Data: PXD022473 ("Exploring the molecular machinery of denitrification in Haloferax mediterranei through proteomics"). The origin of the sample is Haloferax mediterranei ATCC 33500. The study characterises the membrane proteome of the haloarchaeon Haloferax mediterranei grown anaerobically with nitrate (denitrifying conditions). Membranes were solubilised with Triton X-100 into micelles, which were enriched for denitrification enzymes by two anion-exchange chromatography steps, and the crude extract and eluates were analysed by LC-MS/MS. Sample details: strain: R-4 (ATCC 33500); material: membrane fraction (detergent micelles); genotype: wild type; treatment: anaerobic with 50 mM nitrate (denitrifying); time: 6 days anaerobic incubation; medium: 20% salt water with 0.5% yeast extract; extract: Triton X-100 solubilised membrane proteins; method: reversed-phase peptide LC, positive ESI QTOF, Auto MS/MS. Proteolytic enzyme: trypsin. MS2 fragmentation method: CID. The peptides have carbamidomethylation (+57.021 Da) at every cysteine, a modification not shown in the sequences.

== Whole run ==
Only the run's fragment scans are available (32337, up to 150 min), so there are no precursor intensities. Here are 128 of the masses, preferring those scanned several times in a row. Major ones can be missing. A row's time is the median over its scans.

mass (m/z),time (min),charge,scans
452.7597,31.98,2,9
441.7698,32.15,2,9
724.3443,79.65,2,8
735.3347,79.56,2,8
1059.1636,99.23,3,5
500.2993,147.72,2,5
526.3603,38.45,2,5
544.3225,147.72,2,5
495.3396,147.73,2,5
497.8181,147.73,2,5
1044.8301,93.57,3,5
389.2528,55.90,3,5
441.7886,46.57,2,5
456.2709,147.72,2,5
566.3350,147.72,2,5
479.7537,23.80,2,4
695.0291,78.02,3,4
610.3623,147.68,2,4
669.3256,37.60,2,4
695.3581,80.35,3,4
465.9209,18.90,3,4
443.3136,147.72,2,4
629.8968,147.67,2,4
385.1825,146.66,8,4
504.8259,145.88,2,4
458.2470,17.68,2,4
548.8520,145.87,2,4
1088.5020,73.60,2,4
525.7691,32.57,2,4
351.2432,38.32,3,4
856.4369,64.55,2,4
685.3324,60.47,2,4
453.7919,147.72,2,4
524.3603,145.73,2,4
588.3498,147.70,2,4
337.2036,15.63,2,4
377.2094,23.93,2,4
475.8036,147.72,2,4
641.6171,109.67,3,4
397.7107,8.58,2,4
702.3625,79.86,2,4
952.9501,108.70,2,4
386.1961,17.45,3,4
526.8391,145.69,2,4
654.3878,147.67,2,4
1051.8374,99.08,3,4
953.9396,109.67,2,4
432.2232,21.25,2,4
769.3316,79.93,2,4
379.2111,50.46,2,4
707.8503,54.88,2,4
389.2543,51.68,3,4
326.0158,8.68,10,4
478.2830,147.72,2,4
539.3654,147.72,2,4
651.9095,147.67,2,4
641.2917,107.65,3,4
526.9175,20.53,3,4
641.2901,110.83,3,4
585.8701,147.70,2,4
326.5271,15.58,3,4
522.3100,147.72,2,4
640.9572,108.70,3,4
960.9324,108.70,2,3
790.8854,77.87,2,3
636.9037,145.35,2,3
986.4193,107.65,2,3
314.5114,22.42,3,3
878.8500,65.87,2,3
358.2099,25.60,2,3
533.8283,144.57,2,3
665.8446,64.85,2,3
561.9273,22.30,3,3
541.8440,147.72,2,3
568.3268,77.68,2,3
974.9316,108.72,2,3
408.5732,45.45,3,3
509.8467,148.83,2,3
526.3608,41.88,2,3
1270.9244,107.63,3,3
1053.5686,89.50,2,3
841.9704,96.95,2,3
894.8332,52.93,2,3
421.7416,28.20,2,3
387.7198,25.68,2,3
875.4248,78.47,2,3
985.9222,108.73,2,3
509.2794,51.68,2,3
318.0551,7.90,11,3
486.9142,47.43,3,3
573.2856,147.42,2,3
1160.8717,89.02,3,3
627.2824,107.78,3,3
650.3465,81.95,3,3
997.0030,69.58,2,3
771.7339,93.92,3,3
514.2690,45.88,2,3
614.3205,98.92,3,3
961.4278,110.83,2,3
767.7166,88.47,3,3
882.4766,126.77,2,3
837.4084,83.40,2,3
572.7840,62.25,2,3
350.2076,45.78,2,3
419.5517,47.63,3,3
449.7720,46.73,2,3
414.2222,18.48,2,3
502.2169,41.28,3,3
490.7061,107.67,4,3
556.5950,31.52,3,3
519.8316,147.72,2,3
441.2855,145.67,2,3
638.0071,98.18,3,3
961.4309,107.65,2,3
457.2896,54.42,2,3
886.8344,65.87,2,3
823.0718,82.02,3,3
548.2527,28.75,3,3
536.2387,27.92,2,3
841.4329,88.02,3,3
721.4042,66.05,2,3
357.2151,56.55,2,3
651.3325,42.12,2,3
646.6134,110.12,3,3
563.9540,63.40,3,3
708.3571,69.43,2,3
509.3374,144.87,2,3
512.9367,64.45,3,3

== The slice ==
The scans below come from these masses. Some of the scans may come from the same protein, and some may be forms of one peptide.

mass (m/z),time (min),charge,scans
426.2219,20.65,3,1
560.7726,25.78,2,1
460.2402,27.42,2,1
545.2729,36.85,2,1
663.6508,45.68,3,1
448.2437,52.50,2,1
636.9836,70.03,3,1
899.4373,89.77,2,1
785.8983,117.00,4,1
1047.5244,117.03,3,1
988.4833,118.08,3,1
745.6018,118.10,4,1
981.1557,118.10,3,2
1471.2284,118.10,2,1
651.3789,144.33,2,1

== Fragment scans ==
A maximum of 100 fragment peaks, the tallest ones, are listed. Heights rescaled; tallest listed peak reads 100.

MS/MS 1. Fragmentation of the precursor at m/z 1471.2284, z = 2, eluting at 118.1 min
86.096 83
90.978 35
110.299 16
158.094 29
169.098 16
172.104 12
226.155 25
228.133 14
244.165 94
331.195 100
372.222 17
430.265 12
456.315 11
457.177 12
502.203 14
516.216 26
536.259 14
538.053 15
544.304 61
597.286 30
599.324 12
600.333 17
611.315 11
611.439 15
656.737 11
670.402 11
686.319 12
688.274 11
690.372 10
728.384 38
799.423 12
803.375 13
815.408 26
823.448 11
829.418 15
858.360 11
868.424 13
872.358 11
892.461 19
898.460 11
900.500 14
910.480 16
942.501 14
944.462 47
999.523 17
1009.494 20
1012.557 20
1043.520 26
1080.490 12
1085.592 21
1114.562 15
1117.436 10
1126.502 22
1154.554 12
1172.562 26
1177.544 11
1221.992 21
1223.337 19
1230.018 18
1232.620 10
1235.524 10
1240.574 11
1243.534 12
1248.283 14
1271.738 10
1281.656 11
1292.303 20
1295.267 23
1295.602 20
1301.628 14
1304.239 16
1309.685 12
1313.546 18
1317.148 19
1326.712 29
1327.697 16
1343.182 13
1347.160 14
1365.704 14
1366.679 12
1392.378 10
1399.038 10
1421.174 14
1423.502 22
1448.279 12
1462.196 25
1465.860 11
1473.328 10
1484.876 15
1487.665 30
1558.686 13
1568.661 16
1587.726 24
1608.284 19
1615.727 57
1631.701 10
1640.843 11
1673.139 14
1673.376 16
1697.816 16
Labelled peaks:
244.165: y2 +PK
331.195: y3 +S
430.265: y4 +V
544.304: y5 +N
944.462: y9
1043.520: y10 +V
1172.562: y11 +E
1301.628: y12 +E
1487.665: y14 +DA
1558.686: y15 +A
1615.727: y16 +G
728.384: b7
829.418: b8 +T
999.523: b10 +VA
1114.562: b11 +D
1326.712: b13 +LV
1640.843: b17
226.155: y2-18
1154.554: y11-18
1697.816: y17-17
910.480: b9-18
1365.704: b14-18
1462.196: prec-18(2+)
228.133: internal VGA
86.096: imm. L/I
Sequence: LSDIGIETVADLVGADAEEVGDDINVSPK
Match confidence: 99%
Other candidates: none close
Source protein: Helix-hairpin-helix domain-containing protein (HFX_0671, I3R2D4)

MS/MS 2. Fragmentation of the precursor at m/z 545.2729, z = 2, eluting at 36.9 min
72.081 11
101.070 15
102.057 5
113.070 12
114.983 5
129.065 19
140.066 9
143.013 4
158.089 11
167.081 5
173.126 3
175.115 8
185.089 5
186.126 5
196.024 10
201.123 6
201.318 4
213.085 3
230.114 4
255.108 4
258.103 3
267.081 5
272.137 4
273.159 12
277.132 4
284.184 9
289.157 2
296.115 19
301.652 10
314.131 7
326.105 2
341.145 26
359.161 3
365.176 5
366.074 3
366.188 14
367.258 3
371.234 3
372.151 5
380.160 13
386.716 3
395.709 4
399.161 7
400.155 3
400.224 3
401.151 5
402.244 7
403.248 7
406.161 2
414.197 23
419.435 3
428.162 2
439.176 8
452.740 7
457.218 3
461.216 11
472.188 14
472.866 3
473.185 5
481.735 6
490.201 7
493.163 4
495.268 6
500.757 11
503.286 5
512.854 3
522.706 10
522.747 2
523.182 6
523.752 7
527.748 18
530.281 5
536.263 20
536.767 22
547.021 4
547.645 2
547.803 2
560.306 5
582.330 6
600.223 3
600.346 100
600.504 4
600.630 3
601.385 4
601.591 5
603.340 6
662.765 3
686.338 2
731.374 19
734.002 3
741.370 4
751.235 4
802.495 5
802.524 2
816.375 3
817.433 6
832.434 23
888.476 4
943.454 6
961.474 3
Labelled peaks:
289.157: y2 +NR
402.244: y3 +L
503.286: y4 +T
600.346: y5 +P
731.374: y6 +M
832.434: y7 +T
961.474: y8 +E
129.065: b2 +GA
359.161: b4 +ET
490.201: b5 +M
272.137: y2-17
582.330: y5-18
943.454: y8-18
341.145: b4-18
472.188: b5-18
101.070: a2
230.114: a3
536.263: prec-18(2+)
536.767: prec-17(2+)
Sequence: GAETMPTLNR
Match confidence: 99%
Other candidates: none close
Source protein: Glycosyl transferase family 2 (wcaA, I3R569)

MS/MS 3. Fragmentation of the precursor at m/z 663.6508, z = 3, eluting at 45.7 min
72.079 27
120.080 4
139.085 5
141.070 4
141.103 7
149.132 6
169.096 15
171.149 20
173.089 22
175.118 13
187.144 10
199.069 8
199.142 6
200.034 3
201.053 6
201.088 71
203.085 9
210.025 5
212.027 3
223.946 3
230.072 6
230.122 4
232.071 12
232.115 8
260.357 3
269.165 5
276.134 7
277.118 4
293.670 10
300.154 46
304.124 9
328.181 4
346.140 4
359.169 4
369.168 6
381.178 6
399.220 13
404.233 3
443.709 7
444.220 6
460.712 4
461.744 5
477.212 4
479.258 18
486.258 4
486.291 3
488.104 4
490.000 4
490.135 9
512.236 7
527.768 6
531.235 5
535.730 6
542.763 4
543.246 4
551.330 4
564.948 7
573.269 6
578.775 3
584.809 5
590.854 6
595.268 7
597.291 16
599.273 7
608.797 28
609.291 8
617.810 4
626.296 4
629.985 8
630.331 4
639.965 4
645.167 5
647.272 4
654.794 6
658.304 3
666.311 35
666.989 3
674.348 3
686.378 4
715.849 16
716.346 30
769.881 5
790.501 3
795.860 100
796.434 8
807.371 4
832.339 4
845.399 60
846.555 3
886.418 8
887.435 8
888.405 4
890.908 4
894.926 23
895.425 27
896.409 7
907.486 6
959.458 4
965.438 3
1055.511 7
Labelled peaks:
175.118: y1 +R
686.378: y6
479.258: y8(2+) +DR
608.797: y11(2+) +GSD
666.311: y12(2+) +D
715.849: y13(2+) +V
795.860: y14(2+) +C
845.399: y15(2+) +V
894.926: y16(2+) +V
959.458: y17(2+) +E
639.965: y17(3+)
201.088: b2 +AE
300.154: b3 +V
399.220: b4 +V
1055.511: y9-17
527.768: y9-18(2+)
886.418: y16-17(2+)
173.089: a2
171.149: internal VV-28
199.142: internal VV
72.079: imm. V
895.425: y16(2+) 13C
Sequence: AEVVCVDGSDDRTPEIAR
Match confidence: 99%
Other candidates: none close
Source protein: Glycosyl transferase family 2 (wcaA, I3R569)

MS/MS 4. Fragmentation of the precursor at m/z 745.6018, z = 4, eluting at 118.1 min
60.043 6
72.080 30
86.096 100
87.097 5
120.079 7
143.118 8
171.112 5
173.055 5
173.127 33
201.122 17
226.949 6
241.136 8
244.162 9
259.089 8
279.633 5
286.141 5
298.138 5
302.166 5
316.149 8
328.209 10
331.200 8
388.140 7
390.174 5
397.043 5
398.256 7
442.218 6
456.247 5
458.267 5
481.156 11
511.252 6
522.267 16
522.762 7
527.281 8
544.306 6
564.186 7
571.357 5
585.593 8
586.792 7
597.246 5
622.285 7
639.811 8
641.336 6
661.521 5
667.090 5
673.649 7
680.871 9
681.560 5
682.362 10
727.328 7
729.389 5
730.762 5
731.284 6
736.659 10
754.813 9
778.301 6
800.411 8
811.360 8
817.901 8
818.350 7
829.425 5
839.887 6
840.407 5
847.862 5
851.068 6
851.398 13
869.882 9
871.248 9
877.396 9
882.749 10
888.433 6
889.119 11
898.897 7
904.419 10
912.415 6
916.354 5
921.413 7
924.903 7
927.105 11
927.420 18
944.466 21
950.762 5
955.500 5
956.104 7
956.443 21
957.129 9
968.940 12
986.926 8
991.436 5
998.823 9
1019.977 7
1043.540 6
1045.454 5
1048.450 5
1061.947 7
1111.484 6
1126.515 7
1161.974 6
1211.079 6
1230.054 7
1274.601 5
Labelled peaks:
244.162: y2 +PK
331.200: y3 +S
544.306: y5 +NV
944.466: y9
1043.540: y10 +V
522.267: y10(2+)
586.792: y11(2+) +E
1126.515: y22(2+)
201.122: b2 +LS
316.149: b3 +D
829.425: b8
527.281: y5-17
927.420: y9-17
754.813: y14-17(2+)
818.350: y16-18(2+)
924.903: y18-17(2+)
298.138: b3-18
173.127: a2
286.141: internal DIG
72.080: imm. V
86.096: imm. L/I
Sequence: LSDIGIETVADLVGADAEEVGDDINVSPK plus a potassium ion in place of a proton (+37.956 Da), site not determined
Match confidence: 40%
Other candidates: none close
Source protein: Helix-hairpin-helix domain-containing protein (HFX_0671, I3R2D4), if the peptide is right

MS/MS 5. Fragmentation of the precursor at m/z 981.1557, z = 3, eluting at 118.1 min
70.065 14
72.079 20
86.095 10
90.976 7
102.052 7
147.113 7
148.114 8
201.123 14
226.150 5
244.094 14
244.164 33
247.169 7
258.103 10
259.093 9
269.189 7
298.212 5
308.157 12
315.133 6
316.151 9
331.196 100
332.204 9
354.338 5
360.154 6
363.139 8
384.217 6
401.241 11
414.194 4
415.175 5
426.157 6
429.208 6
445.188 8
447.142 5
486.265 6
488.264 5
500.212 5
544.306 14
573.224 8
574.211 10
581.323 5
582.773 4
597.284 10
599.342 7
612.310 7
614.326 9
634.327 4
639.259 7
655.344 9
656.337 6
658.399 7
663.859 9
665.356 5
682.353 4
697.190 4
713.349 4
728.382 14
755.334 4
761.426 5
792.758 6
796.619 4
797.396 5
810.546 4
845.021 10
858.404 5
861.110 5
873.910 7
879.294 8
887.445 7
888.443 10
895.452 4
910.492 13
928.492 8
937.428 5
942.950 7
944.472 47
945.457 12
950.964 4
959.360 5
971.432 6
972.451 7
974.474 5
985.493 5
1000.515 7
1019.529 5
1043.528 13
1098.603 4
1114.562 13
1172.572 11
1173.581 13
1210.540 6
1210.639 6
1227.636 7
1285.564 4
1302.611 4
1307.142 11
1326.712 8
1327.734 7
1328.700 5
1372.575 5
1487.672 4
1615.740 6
The same neutral mass as scan 1, at another charge and at about the same time. Recurring here: that scan's y2, y3, y5, y9, y10, y11, y14 and y16.
Labelled peaks:
147.113: y1 +K
244.164: y2 +P
331.196: y3 +S
544.306: y5 +NV
887.445: y8 +DDI
944.472: y9 +G
1043.528: y10 +V
1172.572: y11 +E
1487.672: y14 +DAE
1615.740: y16 +GA
201.123: b2 +LS
316.151: b3 +D
599.342: b6 +IGI
728.382: b7 +E
928.492: b9 +TV
1114.562: b11 +AD
1227.636: b12 +L
1326.712: b13 +V
581.323: b6-18
910.492: b9-18
244.094: internal GAD
259.093: internal EE
70.065: imm. P
72.079: imm. V
86.095: imm. L/I
1173.581: y11 13C
Sequence: LSDIGIETVADLVGADAEEVGDDINVSPK
Match confidence: 99%
Other candidates: none close
Source protein: Helix-hairpin-helix domain-containing protein (HFX_0671, I3R2D4)

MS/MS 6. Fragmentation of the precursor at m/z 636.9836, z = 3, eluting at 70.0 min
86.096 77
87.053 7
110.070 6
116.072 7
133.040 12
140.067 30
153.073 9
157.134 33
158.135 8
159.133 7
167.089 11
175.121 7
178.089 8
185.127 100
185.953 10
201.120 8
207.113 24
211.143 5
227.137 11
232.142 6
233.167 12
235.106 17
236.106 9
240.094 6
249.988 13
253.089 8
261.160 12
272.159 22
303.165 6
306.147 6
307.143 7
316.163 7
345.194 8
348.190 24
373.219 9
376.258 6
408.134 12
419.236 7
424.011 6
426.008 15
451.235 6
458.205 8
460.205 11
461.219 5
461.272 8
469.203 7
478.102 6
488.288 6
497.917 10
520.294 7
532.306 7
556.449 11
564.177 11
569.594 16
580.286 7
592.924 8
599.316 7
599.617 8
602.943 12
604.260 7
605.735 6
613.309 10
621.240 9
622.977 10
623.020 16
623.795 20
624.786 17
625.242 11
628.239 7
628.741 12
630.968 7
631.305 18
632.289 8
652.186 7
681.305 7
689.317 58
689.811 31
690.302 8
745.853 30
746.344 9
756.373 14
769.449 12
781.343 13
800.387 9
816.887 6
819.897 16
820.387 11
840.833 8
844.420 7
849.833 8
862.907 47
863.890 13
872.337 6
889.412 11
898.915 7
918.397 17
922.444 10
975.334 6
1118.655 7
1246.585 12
Labelled peaks:
175.121: y1 +R
781.343: y7
918.397: y8 +H
1246.585: y12
623.795: y12(2+)
689.317: y13(2+) +M
745.853: y14(2+) +L
862.907: y16(2+) +SF
185.127: b2 +LA
272.159: b3 +S
419.236: b4 +F
532.306: b5 +L
889.412: y17-18(2+)
613.309: b12-18(2+)
157.134: a2
630.968: prec-18(3+)
631.305: prec-17(3+)
348.190: internal SFL
86.096: imm. L/I
110.070: imm. H
Sequence: LASFLMGATVHDTTTGMR
Match confidence: 90%
Other candidates: none close
Source protein: Glycosyl transferase family 2 (wcaA, I3R569)

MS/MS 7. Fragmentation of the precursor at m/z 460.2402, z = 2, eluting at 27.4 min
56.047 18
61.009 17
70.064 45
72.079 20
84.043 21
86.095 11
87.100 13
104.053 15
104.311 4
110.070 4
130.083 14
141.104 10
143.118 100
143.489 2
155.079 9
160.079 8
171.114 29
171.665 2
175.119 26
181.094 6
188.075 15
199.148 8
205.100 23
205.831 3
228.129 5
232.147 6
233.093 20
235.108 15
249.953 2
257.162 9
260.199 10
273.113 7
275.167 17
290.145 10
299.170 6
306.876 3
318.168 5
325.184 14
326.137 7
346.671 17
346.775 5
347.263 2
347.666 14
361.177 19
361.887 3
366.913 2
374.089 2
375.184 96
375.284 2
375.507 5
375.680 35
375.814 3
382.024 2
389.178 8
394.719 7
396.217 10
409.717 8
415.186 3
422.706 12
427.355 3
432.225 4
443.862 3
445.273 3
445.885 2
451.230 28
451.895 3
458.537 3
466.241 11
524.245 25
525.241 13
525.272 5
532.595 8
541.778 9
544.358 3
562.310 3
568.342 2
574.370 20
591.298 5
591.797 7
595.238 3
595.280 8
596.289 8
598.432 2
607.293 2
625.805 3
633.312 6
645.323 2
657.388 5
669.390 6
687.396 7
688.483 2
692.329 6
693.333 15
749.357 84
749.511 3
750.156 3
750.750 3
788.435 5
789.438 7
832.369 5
Labelled peaks:
175.119: y1 +R
290.145: y2 +D
361.177: y3 +A
524.245: y4 +Y
595.280: y5 +A
692.329: y6 +P
346.671: y6(2+)
749.357: y7 +G
375.184: y7(2+)
171.114: b2 +GI
325.184: b4 +GP
396.217: b5 +A
143.118: a2
451.230: prec-18(2+)
155.079: internal GP
235.108: internal AY
389.178: internal GPAY
70.064: imm. P
86.095: imm. L/I
Sequence: GIGPAYADR
Match confidence: 90%
Other candidates: none close
Source protein: Helix-hairpin-helix domain-containing protein (HFX_0671, I3R2D4)

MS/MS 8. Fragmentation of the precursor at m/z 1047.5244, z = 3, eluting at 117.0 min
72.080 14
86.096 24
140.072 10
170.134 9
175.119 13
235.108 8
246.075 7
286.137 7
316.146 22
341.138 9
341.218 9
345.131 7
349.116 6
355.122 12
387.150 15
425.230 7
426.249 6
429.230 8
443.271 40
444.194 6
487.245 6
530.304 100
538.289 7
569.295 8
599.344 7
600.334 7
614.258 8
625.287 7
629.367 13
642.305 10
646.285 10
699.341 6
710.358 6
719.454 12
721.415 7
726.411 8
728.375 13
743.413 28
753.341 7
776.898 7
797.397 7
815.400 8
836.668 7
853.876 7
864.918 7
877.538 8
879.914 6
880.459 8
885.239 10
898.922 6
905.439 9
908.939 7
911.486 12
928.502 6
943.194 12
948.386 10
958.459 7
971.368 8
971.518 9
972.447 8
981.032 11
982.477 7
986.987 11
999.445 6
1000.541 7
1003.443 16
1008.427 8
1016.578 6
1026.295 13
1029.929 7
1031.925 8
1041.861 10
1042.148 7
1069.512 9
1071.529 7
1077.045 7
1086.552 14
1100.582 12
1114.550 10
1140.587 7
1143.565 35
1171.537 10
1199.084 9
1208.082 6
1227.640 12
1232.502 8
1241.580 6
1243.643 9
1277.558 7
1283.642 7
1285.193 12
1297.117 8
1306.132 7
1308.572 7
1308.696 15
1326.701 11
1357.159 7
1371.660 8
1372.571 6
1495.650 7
Relative to scan 5, the neutral mass is about 199.11 Da heavier. The peaks in common include that scan's b3, b6, b7, b9, b11, b12 and b13. Shifted by that mass: scan 5's y2 to 443.271 (y3 here), y3 to 530.304 (y4 here), y5 to 743.413 (y6 here), y8 to 1086.552 (y9 here), y9 to 1143.565 (y10 here).
Labelled peaks:
175.119: y1 +R
443.271: y3 +PK[Carbamyl]
530.304: y4 +S
629.367: y5 +V
743.413: y6 +N
971.518: y8 +DI
1086.552: y9 +D
1143.565: y10 +G
1371.660: y12 +EV
1071.529: y20(2+)
316.146: b3 +LSD
429.230: b4 +I
599.344: b6 +GI
728.375: b7 +E
928.502: b9 +TV
1114.550: b11 +AD
1227.640: b12 +L
1326.701: b13 +V
426.249: y3-17
1069.512: y9-17
898.922: y17-18(2+)
710.358: b7-18
1308.696: b13-18
1041.861: prec-17(3+)
286.137: internal DIG
341.218: internal LVGA
387.150: internal ADAE
72.080: imm. V
86.096: imm. L/I
Sequence: LSDIGIETVADLVGADAEEVGDDINVSPK[Carbamyl]R
Match confidence: 90%
Other candidates: none close
Source protein: Helix-hairpin-helix domain-containing protein (HFX_0671, I3R2D4)

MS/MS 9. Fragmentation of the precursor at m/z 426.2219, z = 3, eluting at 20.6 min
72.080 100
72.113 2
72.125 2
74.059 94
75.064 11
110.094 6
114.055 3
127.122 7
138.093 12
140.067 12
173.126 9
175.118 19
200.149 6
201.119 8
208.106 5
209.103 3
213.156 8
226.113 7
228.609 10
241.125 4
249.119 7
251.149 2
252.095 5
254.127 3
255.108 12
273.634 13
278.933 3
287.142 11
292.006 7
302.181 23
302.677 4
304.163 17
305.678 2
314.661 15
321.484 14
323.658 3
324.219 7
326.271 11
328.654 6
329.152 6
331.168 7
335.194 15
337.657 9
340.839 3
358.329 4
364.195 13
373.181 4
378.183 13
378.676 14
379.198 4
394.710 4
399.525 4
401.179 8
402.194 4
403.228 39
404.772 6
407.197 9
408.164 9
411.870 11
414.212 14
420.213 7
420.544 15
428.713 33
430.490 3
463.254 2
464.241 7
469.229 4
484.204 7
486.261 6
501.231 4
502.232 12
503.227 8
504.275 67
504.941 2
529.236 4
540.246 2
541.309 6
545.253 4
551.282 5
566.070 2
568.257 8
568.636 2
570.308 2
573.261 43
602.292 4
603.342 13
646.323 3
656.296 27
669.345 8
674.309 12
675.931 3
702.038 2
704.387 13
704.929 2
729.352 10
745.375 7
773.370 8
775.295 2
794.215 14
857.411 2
Labelled peaks:
175.118: y1 +R
304.163: y2 +E
403.228: y3 +V
504.275: y4 +T
603.342: y5 +V
302.181: y5(2+)
704.387: y6 +T
401.179: b3 +RDE
502.232: b4 +T
573.261: b5 +A
674.309: b6 +T
337.657: b6(2+)
773.370: b7 +V
486.261: y4-18
254.127: b2-18
255.108: b2-17
656.296: b6-18
328.654: b6-18(2+)
378.183: b7-18(2+)
378.676: b7-17(2+)
857.411: b8-17
428.713: b8-18(2+)
373.181: a3
420.213: prec-18(3+)
420.544: prec-17(3+)
72.080: imm. V
74.059: imm. T
Sequence: RDETATVTVER
Match confidence: 99%
Other candidates: none close
Source protein: Helix-hairpin-helix domain-containing protein (HFX_0671, I3R2D4)

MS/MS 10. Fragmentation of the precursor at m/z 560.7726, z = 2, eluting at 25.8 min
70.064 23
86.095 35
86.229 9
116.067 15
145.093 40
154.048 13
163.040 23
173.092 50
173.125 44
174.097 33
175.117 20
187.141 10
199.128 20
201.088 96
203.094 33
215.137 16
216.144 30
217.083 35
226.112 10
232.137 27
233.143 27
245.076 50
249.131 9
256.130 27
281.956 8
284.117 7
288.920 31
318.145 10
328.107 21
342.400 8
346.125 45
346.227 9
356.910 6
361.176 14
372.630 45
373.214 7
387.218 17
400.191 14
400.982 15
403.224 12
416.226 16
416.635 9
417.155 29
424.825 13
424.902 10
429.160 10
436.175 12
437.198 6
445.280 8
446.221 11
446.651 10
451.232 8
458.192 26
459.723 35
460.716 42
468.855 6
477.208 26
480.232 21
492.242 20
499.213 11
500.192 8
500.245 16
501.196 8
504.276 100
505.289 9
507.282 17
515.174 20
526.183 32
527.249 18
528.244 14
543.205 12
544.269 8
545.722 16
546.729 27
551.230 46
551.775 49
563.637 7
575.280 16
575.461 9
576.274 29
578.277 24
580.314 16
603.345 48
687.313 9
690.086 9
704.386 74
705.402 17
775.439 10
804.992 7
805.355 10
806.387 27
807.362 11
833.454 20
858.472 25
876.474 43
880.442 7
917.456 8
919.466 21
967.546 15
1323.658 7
Relative to scan 9, this peptide measures about 156.11 Da lighter. Recurring here: that scan's y1, y3, y4, y5 and y6. Moved by the same mass: that scan's b4 to 346.125 (b3 here), b5 to 417.155 (b4 here).
Labelled peaks:
175.117: y1 +R
403.224: y3 +VE
504.276: y4 +T
603.345: y5 +V
704.386: y6 +T
775.439: y7 +A
876.474: y8 +T
245.076: b2 +DE
346.125: b3 +T
417.155: b4 +A
858.472: y8-18
500.192: b5-18
217.083: a2
551.775: prec-18(2+)
Sequence: DETATVTVER
Match confidence: 90%
Other candidates: none close
Source protein: Helix-hairpin-helix domain-containing protein (HFX_0671, I3R2D4)

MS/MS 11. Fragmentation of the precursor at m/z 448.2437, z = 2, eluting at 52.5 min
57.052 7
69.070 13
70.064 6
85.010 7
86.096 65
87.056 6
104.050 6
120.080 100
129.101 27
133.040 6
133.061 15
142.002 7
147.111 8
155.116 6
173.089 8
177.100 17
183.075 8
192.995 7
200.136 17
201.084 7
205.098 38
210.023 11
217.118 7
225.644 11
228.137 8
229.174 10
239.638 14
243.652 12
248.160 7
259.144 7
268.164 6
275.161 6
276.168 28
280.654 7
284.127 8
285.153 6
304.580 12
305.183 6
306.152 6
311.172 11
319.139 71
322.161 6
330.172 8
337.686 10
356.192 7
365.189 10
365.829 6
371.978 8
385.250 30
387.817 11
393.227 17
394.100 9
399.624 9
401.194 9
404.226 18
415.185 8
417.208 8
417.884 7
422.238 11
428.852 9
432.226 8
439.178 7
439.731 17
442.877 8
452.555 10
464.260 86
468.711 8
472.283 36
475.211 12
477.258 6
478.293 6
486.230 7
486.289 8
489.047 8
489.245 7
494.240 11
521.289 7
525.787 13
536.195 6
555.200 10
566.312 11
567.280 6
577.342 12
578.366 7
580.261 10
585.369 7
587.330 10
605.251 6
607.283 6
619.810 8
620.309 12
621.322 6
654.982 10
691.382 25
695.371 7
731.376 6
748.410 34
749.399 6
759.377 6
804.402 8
Labelled peaks:
393.227: y3 +FAR
464.260: y4 +A
577.342: y5 +I
691.382: y6 +N
748.410: y7 +G
205.098: b2 +FG
319.139: b3 +N
432.226: b4 +I
337.686: y6-17(2+)
731.376: y7-17
486.230: b5-17
177.100: a2
404.226: a4
439.731: prec-17(2+)
285.153: internal GNI
356.192: internal GNIA
86.096: imm. L/I
87.056: imm. N
120.080: imm. F
Sequence: FGNIAFAR
Match confidence: 99%
Other candidates: none close
Source protein: Glycosyl transferase family 2 (wcaA, I3R569)

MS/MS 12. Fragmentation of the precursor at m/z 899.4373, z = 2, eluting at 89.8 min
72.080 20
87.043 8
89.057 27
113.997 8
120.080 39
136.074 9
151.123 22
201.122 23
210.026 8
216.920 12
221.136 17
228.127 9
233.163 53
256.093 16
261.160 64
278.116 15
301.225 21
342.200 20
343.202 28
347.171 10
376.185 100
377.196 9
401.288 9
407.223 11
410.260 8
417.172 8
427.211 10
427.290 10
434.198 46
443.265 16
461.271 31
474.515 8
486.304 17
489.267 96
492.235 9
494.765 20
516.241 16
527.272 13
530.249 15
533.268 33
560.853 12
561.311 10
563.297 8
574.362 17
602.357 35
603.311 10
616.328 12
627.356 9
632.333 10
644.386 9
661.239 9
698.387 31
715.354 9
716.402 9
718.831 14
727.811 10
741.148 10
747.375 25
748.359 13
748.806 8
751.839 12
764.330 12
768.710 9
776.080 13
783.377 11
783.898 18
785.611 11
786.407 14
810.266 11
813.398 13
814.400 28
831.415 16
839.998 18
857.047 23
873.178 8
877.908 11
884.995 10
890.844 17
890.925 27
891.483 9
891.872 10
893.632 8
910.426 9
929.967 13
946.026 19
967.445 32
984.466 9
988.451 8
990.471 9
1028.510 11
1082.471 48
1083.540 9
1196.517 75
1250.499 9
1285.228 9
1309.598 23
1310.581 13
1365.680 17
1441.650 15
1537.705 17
Labelled peaks:
347.171: y3 +GDR
434.198: y4 +S
533.268: y5 +V
632.333: y6 +V
747.375: y7 +D
910.426: y8 +Y
967.445: y9 +G
1082.471: y10 +D
1196.517: y11 +N
1309.598: y12 +I
1537.705: y14 +DL
261.160: b2 +FL
376.185: b3 +D
489.267: b4 +L
602.357: b5 +I
716.402: b6 +N
831.415: b7 +D
417.172: y4-17
516.241: y5-17
698.387: b6-18
813.398: b7-18
814.400: b7-17
233.163: a2
574.362: a5
890.925: prec-17(2+)
342.200: internal LDL
72.080: imm. V
120.080: imm. F
136.074: imm. Y
Sequence: FLDLINDGYDVVSGDR
Match confidence: 99%
Other candidates: none close
Source protein: Glycosyl transferase family 2 (wcaA, I3R569)

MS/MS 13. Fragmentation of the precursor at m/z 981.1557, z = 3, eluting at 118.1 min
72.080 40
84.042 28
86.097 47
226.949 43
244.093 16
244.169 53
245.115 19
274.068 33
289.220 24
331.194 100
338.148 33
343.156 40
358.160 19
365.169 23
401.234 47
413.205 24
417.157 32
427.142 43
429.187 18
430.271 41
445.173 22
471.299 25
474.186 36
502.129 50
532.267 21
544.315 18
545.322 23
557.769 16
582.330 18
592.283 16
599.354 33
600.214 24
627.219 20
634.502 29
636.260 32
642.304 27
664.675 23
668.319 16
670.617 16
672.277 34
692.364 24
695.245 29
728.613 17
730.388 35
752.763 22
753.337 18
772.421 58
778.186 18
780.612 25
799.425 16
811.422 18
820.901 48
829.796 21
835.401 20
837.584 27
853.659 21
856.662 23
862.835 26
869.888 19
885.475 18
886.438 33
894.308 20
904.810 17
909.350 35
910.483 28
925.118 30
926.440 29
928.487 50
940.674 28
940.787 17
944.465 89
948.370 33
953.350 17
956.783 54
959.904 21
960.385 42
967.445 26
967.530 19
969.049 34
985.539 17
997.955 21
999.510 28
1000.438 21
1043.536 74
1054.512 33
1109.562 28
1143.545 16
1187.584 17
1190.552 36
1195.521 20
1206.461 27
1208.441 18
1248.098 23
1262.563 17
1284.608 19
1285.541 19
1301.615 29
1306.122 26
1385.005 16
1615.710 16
The same precursor as scan 5 and at about the same time. Shared peaks include scan 5's b9, y2, y3, y5, y9 and y10.
Labelled peaks:
244.169: y2 +PK
331.194: y3 +S
430.271: y4 +V
544.315: y5 +N
772.421: y7 +DI
944.465: y9 +GD
1043.536: y10 +V
1301.615: y12 +EE
928.487: b9
926.440: y9-18
1284.608: y12-17
642.304: y12-18(2+)
1248.098: y25-18(2+)
811.422: b8-18
910.483: b9-18
244.093: internal GAD
358.160: internal EEV
72.080: imm. V
86.097: imm. L/I
Sequence: LSDIGIETVADLVGADAEEVGDDINVSPK
Match confidence: 90%
Other candidates: none close
Source protein: Helix-hairpin-helix domain-containing protein (HFX_0671, I3R2D4)

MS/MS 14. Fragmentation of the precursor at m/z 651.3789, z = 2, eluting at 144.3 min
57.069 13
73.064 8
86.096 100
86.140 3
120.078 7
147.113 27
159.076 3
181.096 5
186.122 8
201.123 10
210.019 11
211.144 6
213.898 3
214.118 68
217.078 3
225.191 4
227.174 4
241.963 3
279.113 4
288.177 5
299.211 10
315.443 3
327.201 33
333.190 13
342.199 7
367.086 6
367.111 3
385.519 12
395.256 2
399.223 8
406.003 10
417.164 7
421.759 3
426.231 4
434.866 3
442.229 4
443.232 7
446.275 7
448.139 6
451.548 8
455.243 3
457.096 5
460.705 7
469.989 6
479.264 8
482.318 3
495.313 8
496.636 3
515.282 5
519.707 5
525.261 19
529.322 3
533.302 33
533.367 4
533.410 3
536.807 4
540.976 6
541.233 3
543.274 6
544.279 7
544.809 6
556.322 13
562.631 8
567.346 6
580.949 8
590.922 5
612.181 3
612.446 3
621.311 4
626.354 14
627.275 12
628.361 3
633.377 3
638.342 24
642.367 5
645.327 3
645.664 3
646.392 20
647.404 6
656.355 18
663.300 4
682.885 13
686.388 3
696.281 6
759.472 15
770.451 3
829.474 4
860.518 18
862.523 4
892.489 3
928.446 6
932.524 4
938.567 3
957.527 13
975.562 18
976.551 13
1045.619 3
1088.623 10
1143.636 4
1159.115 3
Labelled peaks:
147.113: y1 +K
333.190: y2 +W
446.275: y3 +L
533.302: y4 +S
646.392: y5 +L
759.472: y6 +I
860.518: y7 +T
975.562: y8 +D
1088.623: y9 +L
544.809: y9(2+)
214.118: b2 +[Carbamyl]-GL
327.201: b3 +L
442.229: b4 +D
543.274: b5 +T
656.355: b6 +I
421.759: y7-18(2+)
957.527: y8-18
479.264: y8-18(2+)
525.261: b5-18
638.342: b6-18
186.122: a2
299.211: a3
515.282: a5
628.361: a6
642.367: prec-18(2+)
201.123: internal LS
227.174: internal LL
342.199: internal LLD
86.096: imm. L/I
Sequence: [Carbamyl]-GLLDTILSLWK
Match confidence: 90%
Other candidates: none close
Source protein: Helix-hairpin-helix domain-containing protein (HFX_0671, I3R2D4)

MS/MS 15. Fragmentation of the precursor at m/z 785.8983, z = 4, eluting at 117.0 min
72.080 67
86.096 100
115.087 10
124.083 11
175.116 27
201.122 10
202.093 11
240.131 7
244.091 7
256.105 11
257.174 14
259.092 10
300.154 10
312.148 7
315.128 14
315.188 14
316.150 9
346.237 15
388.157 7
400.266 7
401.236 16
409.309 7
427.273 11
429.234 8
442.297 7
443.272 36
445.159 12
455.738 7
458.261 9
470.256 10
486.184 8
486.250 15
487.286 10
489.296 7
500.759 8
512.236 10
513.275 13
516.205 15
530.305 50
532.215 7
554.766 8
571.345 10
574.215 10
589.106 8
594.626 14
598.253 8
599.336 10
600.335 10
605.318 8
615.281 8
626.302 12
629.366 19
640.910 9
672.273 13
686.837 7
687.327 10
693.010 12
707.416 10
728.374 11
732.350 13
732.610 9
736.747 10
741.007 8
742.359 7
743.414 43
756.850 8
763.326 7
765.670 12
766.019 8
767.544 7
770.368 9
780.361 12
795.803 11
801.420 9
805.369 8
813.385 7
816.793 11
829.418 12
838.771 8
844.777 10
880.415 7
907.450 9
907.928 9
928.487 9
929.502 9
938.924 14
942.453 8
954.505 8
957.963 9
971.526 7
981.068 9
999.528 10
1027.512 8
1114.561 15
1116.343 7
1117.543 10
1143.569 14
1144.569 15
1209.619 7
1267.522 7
The same neutral mass as scan 8, at another charge and at about the same time. Shared peaks include that scan's b11, y1, y3, y4, y5, y6, y8 and y10.
Labelled peaks:
175.116: y1 +R
443.272: y3 +PK[Carbamyl]
530.305: y4 +S
629.366: y5 +V
315.188: y5(2+)
743.414: y6 +N
971.526: y8 +DI
1143.569: y10 +GD
907.928: y17(2+)
942.453: y27(3+)
201.122: b2 +LS
316.150: b3 +D
429.234: b4 +I
486.250: b5 +G
599.336: b6 +I
728.374: b7 +E
829.418: b8 +T
928.487: b9 +V
999.528: b10 +A
1114.561: b11 +D
513.275: y4-17
954.505: y8-17
742.359: y13-17(2+)
1209.619: b12-18
401.236: a4
458.261: a5
571.345: a6
244.091: internal GAD
259.092: internal EE
300.154: internal GIE
315.128: internal GADA
72.080: imm. V
86.096: imm. L/I
1144.569: y10 13C
Sequence: LSDIGIETVADLVGADAEEVGDDINVSPK[Carbamyl]R
Match confidence: 90%
Other candidates: none close
Source protein: Helix-hairpin-helix domain-containing protein (HFX_0671, I3R2D4)

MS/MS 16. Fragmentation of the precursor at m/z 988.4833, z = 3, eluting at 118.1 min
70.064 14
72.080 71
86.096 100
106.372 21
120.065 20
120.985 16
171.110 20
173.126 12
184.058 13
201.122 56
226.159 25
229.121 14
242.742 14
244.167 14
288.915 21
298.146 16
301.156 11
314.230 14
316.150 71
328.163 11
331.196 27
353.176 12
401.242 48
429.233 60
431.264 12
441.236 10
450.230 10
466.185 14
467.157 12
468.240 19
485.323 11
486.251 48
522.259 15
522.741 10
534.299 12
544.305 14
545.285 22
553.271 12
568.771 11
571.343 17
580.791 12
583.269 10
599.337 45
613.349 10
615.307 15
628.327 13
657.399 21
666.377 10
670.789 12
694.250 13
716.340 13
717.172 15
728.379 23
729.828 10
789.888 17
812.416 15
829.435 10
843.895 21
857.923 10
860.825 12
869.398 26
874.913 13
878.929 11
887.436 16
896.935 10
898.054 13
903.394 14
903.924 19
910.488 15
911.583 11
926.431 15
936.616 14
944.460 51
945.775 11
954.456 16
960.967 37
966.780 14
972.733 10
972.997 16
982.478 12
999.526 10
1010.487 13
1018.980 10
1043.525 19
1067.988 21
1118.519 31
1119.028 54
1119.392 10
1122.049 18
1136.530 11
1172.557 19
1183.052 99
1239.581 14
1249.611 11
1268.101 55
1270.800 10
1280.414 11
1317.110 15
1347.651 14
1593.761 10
Relative to scan 5, this peptide measures about 21.98 Da heavier. Shared peaks include that scan's b7, y2, y3, y5, y8, y9, y10 and y11. Shifted by that mass: that scan's b11 to 1136.530, b12 to 1249.611.
Labelled peaks:
244.167: y2 +PK
331.196: y3 +S
544.305: y5 +NV
657.399: y6 +I
887.436: y8 +DD
944.460: y9 +G
1043.525: y10 +V
522.259: y10(2+)
1172.557: y11 +E
857.923: y17(2+)
1067.988: y21(2+)
1118.519: y22(2+) +T
1183.052: y23(2+) +E
1239.581: y24(2+) +I
1268.101: y25(2+) +G
201.122: b2 +LS
316.150: b3 +D
429.233: b4 +I
486.251: b5 +G
599.337: b6 +I
728.379: b7 +E
829.435: b8 +T
999.526: b10 +VA
1136.530: b11 +D[Cation:Na]
1249.611: b12 +L
468.240: b5-18
910.488: b9-18
173.126: a2
571.343: a6
982.478: prec-18(3+)
171.110: internal IG
70.064: imm. P
72.080: imm. V
86.096: imm. L/I
1119.028: y22(2+) 13C
Sequence: LSDIGIETVADLVGADAEEVGDDINVSPK plus a sodium ion in place of a proton (+21.982 Da), site not determined
Match confidence: 90%
Other candidates: none close
Source protein: Helix-hairpin-helix domain-containing protein (HFX_0671, I3R2D4)

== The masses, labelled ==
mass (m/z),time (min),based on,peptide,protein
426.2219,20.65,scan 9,RDETATVTVER,Helix-hairpin-helix domain-containing protein (I3R2D4)
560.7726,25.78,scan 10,DETATVTVER,Helix-hairpin-helix domain-containing protein (I3R2D4)
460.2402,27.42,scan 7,GIGPAYADR,Helix-hairpin-helix domain-containing protein (I3R2D4)
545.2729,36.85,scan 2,GAETMPTLNR,wcaA
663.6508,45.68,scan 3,AEVVCVDGSDDRTPEIAR,wcaA
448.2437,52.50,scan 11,FGNIAFAR,wcaA
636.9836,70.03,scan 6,LASFLMGATVHDTTTGMR,wcaA
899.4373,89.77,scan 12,FLDLINDGYDVVSGDR,wcaA
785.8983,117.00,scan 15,LSDIGIETVADLVGADAEEVGDDINVSPK[Carbamyl]R,Helix-hairpin-helix domain-containing protein (I3R2D4)
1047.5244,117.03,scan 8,LSDIGIETVADLVGADAEEVGDDINVSPK[Carbamyl]R,Helix-hairpin-helix domain-containing protein (I3R2D4)
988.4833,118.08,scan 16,LSDIGIETVADLVGADAEEVGDDINVSPK + a sodium ion in place of a proton (+21.982 Da) (site open),Helix-hairpin-helix domain-containing protein (I3R2D4)
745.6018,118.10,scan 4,"LSDIGIETVADLVGADAEEVGDDINVSPK and a potassium ion in place of a proton (+37.956 Da), position not fixed by the fragments (only a guess)","Helix-hairpin-helix domain-containing protein (I3R2D4), if the peptide is right"
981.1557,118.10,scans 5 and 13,LSDIGIETVADLVGADAEEVGDDINVSPK,Helix-hairpin-helix domain-containing protein (I3R2D4)
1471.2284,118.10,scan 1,LSDIGIETVADLVGADAEEVGDDINVSPK,Helix-hairpin-helix domain-containing protein (I3R2D4)
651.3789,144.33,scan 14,[Carbamyl]-GLLDTILSLWK,Helix-hairpin-helix domain-containing protein (I3R2D4)

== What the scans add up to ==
- Scans 1, 5, 7, 8, 9, 10, 13, 14, 15 and 16: 6 peptides of Helix-hairpin-helix domain-containing protein (HFX_0671, I3R2D4). These scans cover residues 2-12, 27-37 and 206-244 of its 254 residues. Scan 4 may belong here too.
- Scans 2, 3, 6, 11 and 12: 5 peptides of Glycosyl transferase family 2 (wcaA, I3R569). These scans cover residues 37-54, 101-116 and 120-155 of its 228 residues.